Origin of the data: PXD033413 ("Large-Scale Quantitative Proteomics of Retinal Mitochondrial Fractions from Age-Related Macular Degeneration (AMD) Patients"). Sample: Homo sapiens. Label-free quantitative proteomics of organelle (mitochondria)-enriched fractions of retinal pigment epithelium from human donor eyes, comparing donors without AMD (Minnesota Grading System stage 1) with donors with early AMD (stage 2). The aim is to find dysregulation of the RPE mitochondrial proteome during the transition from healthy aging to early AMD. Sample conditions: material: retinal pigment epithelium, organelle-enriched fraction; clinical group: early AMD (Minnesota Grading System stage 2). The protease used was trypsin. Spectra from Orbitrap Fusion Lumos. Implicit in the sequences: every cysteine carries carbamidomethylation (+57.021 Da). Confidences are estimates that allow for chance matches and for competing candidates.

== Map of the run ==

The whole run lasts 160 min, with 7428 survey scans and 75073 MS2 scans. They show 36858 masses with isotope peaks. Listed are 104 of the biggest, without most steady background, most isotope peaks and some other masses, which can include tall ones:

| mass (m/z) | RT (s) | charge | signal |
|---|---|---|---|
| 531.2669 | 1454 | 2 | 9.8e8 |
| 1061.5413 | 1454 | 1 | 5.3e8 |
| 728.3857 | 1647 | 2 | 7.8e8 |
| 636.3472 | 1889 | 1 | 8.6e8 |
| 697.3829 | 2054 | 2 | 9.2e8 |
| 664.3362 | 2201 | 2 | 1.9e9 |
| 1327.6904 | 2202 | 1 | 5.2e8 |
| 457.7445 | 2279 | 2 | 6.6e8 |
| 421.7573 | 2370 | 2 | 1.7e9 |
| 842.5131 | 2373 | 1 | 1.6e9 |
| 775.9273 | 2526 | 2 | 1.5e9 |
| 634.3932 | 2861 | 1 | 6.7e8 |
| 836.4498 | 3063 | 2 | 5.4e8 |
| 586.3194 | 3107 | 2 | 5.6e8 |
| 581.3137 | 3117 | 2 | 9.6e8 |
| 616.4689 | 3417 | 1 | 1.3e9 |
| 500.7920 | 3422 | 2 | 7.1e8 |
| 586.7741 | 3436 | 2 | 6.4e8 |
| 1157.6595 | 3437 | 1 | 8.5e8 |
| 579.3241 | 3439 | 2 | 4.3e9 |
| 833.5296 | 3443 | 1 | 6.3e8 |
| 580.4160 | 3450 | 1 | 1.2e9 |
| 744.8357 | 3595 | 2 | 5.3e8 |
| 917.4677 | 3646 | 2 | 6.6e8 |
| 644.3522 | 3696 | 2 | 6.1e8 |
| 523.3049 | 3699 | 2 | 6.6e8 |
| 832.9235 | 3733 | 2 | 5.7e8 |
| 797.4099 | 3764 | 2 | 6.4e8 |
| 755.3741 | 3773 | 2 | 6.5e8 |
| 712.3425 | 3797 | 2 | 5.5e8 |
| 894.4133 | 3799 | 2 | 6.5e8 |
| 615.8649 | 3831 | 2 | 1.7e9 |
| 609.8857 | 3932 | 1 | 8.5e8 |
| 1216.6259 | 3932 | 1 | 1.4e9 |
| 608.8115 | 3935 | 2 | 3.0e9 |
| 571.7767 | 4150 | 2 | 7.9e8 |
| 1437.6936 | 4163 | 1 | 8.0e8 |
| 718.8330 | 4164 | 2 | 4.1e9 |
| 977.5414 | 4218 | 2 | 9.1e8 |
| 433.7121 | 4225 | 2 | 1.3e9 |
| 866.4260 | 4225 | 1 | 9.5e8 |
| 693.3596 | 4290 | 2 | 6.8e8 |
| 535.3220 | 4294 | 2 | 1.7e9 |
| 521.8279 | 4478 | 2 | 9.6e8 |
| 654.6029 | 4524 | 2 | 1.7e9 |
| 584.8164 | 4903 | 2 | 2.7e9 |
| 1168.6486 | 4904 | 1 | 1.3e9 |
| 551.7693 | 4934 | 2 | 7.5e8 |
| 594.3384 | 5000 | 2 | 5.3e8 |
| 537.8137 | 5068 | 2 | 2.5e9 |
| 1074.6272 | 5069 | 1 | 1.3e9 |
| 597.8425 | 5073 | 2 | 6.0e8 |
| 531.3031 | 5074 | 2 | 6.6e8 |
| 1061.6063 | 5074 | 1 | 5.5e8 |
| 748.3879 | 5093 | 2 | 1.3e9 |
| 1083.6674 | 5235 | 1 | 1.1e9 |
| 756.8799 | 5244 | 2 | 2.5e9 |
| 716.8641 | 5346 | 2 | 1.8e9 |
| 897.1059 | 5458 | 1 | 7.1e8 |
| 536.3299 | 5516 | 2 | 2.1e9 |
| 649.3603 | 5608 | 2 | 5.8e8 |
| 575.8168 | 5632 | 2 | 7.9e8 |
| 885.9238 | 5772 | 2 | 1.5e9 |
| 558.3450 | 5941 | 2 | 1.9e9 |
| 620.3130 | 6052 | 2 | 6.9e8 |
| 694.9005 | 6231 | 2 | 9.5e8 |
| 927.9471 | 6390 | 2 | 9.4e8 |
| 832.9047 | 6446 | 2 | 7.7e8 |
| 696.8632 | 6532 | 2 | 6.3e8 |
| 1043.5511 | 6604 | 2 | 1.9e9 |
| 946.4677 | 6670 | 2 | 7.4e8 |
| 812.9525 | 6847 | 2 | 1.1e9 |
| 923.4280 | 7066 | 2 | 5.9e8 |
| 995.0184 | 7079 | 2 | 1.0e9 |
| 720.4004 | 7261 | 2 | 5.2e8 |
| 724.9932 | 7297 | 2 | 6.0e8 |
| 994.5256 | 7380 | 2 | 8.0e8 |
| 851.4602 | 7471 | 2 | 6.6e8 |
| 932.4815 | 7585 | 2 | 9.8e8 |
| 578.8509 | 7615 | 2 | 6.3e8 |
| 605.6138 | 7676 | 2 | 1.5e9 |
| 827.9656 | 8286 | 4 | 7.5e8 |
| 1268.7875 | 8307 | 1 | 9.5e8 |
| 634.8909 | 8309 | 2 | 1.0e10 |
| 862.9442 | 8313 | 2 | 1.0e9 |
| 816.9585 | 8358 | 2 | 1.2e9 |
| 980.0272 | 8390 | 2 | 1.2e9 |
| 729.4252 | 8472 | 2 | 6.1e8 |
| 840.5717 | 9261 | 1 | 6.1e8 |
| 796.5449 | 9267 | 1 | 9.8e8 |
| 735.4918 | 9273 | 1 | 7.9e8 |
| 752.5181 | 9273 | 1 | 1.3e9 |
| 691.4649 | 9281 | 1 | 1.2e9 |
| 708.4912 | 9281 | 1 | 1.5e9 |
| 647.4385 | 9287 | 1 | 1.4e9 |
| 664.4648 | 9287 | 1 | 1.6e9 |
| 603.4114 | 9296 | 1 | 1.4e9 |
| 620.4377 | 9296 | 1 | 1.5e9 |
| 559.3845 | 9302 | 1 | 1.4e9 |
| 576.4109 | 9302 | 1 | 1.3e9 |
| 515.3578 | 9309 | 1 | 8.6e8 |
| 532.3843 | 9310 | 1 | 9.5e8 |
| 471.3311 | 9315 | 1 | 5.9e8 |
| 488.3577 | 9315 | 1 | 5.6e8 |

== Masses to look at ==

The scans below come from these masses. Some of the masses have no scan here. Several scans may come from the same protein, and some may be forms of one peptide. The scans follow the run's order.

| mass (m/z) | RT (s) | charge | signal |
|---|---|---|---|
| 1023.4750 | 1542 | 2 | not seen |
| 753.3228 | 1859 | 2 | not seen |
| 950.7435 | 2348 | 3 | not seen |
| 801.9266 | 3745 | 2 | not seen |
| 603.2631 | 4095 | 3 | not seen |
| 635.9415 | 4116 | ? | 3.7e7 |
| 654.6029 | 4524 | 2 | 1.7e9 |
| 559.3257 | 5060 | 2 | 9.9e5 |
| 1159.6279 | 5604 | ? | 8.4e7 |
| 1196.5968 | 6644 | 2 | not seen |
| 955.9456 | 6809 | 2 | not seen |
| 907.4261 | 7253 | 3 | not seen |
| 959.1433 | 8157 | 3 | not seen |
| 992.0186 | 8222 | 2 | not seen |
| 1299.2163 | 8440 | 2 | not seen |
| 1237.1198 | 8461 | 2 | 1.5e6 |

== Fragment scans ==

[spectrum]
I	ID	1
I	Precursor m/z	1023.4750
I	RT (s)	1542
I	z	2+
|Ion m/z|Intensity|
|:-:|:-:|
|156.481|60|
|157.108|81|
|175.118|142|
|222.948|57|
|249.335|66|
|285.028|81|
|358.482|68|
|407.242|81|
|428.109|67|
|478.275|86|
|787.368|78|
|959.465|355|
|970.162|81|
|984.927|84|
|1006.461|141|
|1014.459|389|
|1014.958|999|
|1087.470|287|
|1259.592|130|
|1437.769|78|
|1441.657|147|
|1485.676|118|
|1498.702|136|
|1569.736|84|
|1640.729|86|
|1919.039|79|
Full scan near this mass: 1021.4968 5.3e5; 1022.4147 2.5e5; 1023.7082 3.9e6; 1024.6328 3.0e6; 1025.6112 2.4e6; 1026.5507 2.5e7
Peak annotations: 175.118: y1 +R, 959.465: y8, 1485.676: y13, 787.368: b7, 1087.470: b10 +GQD, 157.108: y1-H2O, 1014.459: precursor-H2O(2+), 1014.958: precursor-NH3(2+)
Putative peptide: RPYGSPEGQDTMTHNSLR (60%) / other (40%)
Source protein: Polypeptide N-acetylgalactosaminyltransferase 11 (GALNT11, Q8NCW6), if the peptide is right

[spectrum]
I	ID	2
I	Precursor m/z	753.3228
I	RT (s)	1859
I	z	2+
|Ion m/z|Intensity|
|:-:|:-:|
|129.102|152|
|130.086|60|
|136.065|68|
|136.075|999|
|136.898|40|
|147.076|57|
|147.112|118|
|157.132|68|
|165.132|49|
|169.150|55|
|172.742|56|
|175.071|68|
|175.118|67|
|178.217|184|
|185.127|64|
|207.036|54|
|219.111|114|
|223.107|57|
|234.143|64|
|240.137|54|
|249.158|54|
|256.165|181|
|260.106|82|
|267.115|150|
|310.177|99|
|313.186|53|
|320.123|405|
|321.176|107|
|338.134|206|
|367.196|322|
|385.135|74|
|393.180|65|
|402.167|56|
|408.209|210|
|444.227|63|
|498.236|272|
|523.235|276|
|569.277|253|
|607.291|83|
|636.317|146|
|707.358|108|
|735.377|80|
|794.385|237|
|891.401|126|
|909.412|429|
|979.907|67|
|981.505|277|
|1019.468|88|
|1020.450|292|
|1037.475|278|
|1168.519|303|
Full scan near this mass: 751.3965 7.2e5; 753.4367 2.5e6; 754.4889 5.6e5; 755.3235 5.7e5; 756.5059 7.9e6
Peak annotations: 147.112: y1 +K, 234.143: y2 +S, 321.176: y3 +S, 408.209: y4 +S, 523.235: y5 +D, 636.317: y6 +I, 707.358: y7 +A, 794.385: y8 +S, 909.412: y9 +D, 1037.475: y10 +Q, 1168.519: y11 +M, 175.071: b2 +SS, 338.134: b3 +Y, 129.102: y1-H2O, 130.086: y1-NH3, 891.401: y9-H2O, 1019.468: y10-H2O, 1020.450: y10-NH3, 320.123: b3-H2O, 147.076: a2, 157.132: internal AI-CO, 185.127: internal AI, 260.106: internal MQ, 136.075: immonium Y
Putative peptide: SSYMQDSAIDSSSK (99%)
Source protein: Tyrosine-protein phosphatase non-receptor type 13 (PTPN13, Q12923)

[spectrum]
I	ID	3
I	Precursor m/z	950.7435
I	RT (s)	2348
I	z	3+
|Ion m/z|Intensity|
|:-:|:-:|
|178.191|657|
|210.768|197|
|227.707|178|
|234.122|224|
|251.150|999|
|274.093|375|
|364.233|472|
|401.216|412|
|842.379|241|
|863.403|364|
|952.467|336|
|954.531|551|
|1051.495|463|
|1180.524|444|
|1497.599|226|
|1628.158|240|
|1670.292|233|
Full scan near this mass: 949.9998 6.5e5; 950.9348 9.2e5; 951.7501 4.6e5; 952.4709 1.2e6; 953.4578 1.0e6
Peak annotations: 401.216: y3 +PER, 863.403: y8, 1051.495: y10 +TS, 1180.524: y11 +E, 251.150: b2 +LH, 364.233: b3 +L
Putative peptide: LHLAGPCCPSEMDTTETSGPGNHPER (60%) / other (40%)
Source protein: Retbindin (RTBDN, Q9BSG5), if the peptide is right

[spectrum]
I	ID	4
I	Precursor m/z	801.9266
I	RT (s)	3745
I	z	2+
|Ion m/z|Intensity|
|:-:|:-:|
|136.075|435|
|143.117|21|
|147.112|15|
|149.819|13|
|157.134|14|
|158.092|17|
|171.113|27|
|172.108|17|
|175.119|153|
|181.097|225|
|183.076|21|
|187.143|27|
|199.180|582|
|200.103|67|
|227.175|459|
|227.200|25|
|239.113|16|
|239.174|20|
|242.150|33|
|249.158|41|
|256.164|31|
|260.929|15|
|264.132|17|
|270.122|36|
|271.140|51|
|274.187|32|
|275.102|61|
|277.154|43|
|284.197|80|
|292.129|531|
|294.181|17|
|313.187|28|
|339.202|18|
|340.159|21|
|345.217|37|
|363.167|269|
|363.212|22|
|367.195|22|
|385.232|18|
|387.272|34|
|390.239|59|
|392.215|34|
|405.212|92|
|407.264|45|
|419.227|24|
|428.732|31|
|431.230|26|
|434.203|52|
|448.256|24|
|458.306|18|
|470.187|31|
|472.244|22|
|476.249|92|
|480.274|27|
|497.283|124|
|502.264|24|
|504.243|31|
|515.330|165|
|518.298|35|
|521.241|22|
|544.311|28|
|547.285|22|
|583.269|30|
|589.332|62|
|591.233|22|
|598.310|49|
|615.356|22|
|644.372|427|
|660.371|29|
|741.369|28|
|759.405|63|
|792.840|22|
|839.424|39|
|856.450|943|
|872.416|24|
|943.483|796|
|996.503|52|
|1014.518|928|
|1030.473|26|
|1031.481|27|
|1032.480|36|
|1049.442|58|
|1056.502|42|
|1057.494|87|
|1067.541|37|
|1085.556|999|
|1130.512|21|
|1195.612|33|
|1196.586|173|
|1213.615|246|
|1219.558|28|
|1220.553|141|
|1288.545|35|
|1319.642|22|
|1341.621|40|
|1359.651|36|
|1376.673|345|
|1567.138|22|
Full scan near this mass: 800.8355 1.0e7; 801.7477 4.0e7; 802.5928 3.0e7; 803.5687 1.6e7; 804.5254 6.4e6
Peak annotations: 175.119: y1 +R, 274.187: y2 +V, 387.272: y3 +L, 458.306: y4 +A, 515.330: y5 +G, 644.372: y6 +E, 759.405: y7 +D, 856.450: y8 +P, 428.732: y8(2+), 943.483: y9 +S, 472.244: y9(2+), 1014.518: y10 +A, 1085.556: y11 +A, 1213.615: y12 +Q, 1376.673: y13 +Y, 227.175: b2 +II, 390.239: b3 +Y, 518.298: b4 +Q, 589.332: b5 +A, 660.371: b6 +A, 158.092: y1-NH3, 839.424: y8-NH3, 996.503: y10-H2O, 1067.541: y11-H2O, 1195.612: y12-H2O, 1196.586: y12-NH3, 598.310: y12-H2O(2+), 1359.651: y13-NH3, 199.180: a2, 172.108: internal QA-CO, 200.103: internal QA, 242.150: internal GAL, 249.158: internal IY-CO, 264.132: internal YQ-CO, 271.140: internal QAA, 277.154: internal IY, 284.197: internal ALV, 292.129: internal YQ, 363.167: internal YQA, 405.212: internal IYQ, 434.203: internal YQAA, 470.187: internal PDEGA, 476.249: internal IYQA, 583.269: internal PDEGAL, 136.075: immonium Y
Putative peptide: IIYQAASPDEGALVR (99%)
Source protein: Phospholipid-transporting ATPase IA (ATP8A1, Q9Y2Q0)

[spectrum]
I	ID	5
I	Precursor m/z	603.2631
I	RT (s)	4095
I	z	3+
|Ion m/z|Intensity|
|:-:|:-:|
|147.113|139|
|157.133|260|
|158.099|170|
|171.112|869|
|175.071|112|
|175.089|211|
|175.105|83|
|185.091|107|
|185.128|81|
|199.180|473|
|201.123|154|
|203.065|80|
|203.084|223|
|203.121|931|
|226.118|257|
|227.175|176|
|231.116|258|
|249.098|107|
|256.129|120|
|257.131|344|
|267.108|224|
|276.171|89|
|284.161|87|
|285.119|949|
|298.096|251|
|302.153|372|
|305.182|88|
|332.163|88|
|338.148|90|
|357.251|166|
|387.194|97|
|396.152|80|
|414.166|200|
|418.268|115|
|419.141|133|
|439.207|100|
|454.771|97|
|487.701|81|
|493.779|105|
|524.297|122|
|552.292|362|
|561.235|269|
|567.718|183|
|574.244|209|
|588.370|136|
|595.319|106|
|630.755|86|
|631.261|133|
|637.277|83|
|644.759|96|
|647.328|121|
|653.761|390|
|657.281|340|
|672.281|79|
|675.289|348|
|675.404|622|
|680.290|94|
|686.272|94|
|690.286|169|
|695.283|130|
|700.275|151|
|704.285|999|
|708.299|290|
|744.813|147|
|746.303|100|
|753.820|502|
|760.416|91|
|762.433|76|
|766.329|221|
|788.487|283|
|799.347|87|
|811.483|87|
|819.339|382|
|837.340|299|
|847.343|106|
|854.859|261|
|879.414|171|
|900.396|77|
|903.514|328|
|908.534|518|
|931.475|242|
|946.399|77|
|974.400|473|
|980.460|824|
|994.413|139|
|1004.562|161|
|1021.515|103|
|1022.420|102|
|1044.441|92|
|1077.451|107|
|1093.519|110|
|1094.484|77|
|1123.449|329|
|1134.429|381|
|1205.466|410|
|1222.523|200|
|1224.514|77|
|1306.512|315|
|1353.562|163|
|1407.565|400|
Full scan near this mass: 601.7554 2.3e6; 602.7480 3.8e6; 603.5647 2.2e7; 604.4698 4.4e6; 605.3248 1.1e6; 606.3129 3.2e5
Peak annotations: 285.119: y2 +HE, 414.166: y3 +E, 561.235: y4 +F, 708.299: y5 +F, 837.340: y6 +E, 974.400: y7 +H, 487.701: y7(2+), 1134.429: y8 +C, 567.718: y8(2+), 1205.466: y9 +A, 1306.512: y10 +T, 653.761: y10(2+), 1407.565: y11 +T, 704.285: y11(2+), 753.820: y12(2+) +V, 819.339: y13(2+) +M, 854.859: y14(2+) +A, 171.112: b2 +VA, 302.153: b3 +M, 267.108: y2-H2O, 396.152: y3-H2O, 690.286: y5-H2O, 644.759: y10-H2O(2+), 695.283: y11-H2O(2+), 744.813: y12-H2O(2+), 332.163: internal MVT
Putative peptide: VAMVTTACHEFFEHE (99%)
Source protein: Protein S100-B (S100B, P04271)

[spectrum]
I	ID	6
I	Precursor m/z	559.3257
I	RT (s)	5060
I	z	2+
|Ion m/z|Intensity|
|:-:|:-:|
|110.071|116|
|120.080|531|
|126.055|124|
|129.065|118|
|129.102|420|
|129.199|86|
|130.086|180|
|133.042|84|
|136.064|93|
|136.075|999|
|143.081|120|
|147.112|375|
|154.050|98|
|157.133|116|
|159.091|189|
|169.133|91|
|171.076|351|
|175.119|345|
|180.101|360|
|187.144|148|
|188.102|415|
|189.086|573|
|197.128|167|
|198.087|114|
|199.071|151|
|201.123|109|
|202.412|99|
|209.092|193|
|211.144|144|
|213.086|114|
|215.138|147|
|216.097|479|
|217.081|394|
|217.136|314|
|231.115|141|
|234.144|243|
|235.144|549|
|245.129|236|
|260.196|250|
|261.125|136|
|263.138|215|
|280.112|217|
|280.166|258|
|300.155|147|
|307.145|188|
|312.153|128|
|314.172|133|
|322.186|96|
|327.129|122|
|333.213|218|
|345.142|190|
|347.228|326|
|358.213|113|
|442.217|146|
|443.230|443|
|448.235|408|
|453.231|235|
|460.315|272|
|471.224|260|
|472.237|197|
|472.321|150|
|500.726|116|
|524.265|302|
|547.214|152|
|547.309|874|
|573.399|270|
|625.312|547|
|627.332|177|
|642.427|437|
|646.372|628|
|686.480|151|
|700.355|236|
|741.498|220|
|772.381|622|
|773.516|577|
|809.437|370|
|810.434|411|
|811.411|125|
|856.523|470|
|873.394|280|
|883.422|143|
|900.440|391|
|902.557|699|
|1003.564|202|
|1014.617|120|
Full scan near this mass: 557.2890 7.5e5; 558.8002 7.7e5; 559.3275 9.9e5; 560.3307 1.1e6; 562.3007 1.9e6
Peak annotations: 147.112: y1 +K, 260.196: y2 +L, 347.228: y3 +S, 460.315: y4 +L, 573.399: y5 +I, 686.480: y6 +L, 773.516: y7 +S, 902.557: y8 +E, 216.097: b2 +NT, 345.142: b3 +E, 129.102: y1-H2O, 130.086: y1-NH3, 198.087: b2-H2O, 199.071: b2-NH3, 327.129: b3-H2O, 188.102: a2
Putative peptide: NTESLILSLK (99%)
Source protein: Mitochondrial nucleoid-associated protein 1 (MTNAP1, Q9BSJ5)

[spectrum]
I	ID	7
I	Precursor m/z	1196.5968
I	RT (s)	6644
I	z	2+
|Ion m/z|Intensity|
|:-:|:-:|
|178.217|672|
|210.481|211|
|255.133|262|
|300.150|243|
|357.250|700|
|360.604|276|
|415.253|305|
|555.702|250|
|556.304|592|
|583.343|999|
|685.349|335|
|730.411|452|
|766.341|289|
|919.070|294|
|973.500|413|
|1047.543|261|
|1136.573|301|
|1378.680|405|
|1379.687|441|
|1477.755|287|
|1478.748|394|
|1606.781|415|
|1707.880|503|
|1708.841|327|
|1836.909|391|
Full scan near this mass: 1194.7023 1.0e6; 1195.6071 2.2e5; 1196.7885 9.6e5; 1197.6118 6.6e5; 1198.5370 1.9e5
Peak annotations: 357.250: y3 +PIK, 583.343: y5 +PE, 730.411: y6 +F, 973.500: y8 +NE, 1136.573: y9 +Y, 1378.680: y11 +EL, 1477.755: y12 +V, 1606.781: y13 +E, 1707.880: y14 +T, 1836.909: y15 +E, 300.150: b3 +N(deam)AL, 556.304: b5 +KQ, 685.349: b6 +E, 1379.687: y11 13C, 1478.748: y12 13C
Putative peptide: N(deam)ALKQETEVELYNEFPEPIK (90%)
Source protein: Ras-related protein Rab-7a (RAB7A, P51149)

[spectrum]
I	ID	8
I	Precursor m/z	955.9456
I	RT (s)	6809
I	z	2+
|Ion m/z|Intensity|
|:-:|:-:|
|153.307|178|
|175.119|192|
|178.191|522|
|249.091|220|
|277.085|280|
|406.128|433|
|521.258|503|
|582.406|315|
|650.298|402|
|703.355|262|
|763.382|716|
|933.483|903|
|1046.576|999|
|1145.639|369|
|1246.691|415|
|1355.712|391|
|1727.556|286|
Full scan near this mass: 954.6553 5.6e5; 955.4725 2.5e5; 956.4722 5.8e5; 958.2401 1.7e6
Peak annotations: 521.258: y5, 650.298: y6 +E, 763.382: y7 +L, 933.483: y9 +GL, 1046.576: y10 +L, 1145.639: y11 +V, 1246.691: y12 +T, 277.085: b2 +M(ox)E, 406.128: b3 +E, 249.091: a2
Putative peptide: M(ox)EEDGSTVLGLLESSAEK (99%)
Source protein: Transforming acidic coiled-coil-containing protein 1 (TACC1, O75410)

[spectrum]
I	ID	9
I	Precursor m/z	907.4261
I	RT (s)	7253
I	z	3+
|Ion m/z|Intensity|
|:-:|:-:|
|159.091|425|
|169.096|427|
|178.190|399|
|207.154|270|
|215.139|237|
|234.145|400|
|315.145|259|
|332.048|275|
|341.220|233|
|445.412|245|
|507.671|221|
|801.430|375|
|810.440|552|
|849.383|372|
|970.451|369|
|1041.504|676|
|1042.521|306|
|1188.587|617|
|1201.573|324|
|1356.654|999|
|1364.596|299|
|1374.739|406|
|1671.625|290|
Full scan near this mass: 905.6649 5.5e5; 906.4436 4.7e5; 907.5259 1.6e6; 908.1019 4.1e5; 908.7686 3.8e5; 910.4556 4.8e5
Peak annotations: 234.145: y2 +SK, 810.440: y8, 970.451: y9 +C, 1041.504: y10 +A, 1188.587: y11 +F, 1356.654: y13 +PA, 315.145: b2 +WQ, 849.383: b6, 1201.573: b10, 1364.596: b11 +Y, 215.139: y4-NH3(2+), 169.096: internal PA, 159.091: immonium W
Putative peptide: WQELEYPSPAYPAFACGSGYVISK (90%)
Source protein: UDP-GalNAc:beta-1,3-N-acetylgalactosaminyltransferase 2 (B3GALNT2, Q8NCR0)

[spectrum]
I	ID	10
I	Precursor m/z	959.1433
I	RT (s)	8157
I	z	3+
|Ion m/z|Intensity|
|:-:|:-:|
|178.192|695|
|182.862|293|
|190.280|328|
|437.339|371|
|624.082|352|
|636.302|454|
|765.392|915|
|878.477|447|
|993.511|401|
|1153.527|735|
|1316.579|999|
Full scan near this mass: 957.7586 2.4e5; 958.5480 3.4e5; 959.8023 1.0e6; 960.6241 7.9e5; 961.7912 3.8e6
Peak annotations: 765.392: y7, 878.477: y8 +L, 993.511: y9 +D, 1153.527: y10 +C, 1316.579: y11 +Y
Putative peptide: IKEETLNDKVEFLYCDLASMTSIR (60%) / other (40%)
Source protein: Polyprenol dehydrogenase (DHRSX, Q8N5I4), if the peptide is right

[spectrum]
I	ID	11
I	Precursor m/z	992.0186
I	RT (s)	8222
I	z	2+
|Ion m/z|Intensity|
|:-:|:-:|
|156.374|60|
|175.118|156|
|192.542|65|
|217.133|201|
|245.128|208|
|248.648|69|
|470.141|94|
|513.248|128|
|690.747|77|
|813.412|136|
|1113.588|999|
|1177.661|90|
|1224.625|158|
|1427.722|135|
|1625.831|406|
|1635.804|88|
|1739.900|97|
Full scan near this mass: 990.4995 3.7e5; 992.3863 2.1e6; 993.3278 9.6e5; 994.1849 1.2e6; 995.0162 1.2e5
Peak annotations: 175.118: y1 +R, 1113.588: y11, 1427.722: y13 +WQ, 1625.831: y15 +PT, 813.412: y15(2+), 245.128: b2 +FP, 1224.625: y12-NH3, 217.133: a2
Putative peptide: FPLPTWQPVTAVGEGLDR (90%)
Source protein: Adenine nucleotide translocase lysine N-methyltransferase (ANTKMT, Q9BQD7)

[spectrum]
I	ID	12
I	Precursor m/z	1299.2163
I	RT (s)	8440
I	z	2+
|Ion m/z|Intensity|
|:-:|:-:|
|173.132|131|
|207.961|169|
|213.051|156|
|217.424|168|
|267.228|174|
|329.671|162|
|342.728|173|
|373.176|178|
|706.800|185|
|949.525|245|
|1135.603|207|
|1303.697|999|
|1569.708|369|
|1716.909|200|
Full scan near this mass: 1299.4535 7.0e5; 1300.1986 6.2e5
Peak annotations: 949.525: y8, 1135.603: y10 +SV, 1303.697: y12 +PA
Putative peptide: IIDLGLNNLNTLPASVFNNQVSLK (60%) / other (40%)
Source protein: Toll-like receptor 3 (TLR3, O15455), if the peptide is right

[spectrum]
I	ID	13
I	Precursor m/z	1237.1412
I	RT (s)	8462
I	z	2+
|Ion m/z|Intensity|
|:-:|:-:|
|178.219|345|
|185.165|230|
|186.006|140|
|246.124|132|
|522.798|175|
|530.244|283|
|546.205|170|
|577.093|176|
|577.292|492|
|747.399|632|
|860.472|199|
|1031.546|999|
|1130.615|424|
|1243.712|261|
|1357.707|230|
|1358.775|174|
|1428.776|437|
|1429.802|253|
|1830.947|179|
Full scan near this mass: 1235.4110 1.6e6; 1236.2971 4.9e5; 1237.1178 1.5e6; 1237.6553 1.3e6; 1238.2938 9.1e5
Peak annotations: 577.292: y6, 747.399: y8 +GI, 860.472: y9 +L, 1031.546: y11 +GN, 1130.615: y12 +V, 1428.776: y15 +ANL, 1830.947: y19, 530.244: b5, 185.165: a2
Putative peptide: LVSDDLDSSLANLVGNLGIGNGTTK (90%)
Source protein: Phosphatidylinositol-binding clathrin assembly protein (PICALM, Q13492)

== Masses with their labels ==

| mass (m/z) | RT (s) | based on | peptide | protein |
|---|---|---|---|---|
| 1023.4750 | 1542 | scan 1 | RPYGSPEGQDTMTHNSLR (uncertain) | GALNT11, if the peptide is right |
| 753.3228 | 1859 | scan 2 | SSYMQDSAIDSSSK | PTPN13 |
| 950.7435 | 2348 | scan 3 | LHLAGPCCPSEMDTTETSGPGNHPER (uncertain) | RTBDN, if the peptide is right |
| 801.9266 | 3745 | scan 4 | IIYQAASPDEGALVR | ATP8A1 |
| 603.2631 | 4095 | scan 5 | VAMVTTACHEFFEHE | S100B |
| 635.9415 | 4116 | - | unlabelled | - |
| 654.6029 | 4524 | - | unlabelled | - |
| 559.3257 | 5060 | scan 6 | NTESLILSLK | MTNAP1 |
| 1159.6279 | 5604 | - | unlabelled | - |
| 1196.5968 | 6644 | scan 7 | N(deam)ALKQETEVELYNEFPEPIK | RAB7A |
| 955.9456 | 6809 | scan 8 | M(ox)EEDGSTVLGLLESSAEK | TACC1 |
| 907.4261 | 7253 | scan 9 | WQELEYPSPAYPAFACGSGYVISK | B3GALNT2 |
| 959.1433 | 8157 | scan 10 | IKEETLNDKVEFLYCDLASMTSIR (uncertain) | DHRSX, if the peptide is right |
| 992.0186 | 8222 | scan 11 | FPLPTWQPVTAVGEGLDR | ANTKMT |
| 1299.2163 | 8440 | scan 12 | IIDLGLNNLNTLPASVFNNQVSLK (uncertain) | TLR3, if the peptide is right |
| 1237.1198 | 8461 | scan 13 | LVSDDLDSSLANLVGNLGIGNGTTK | PICALM |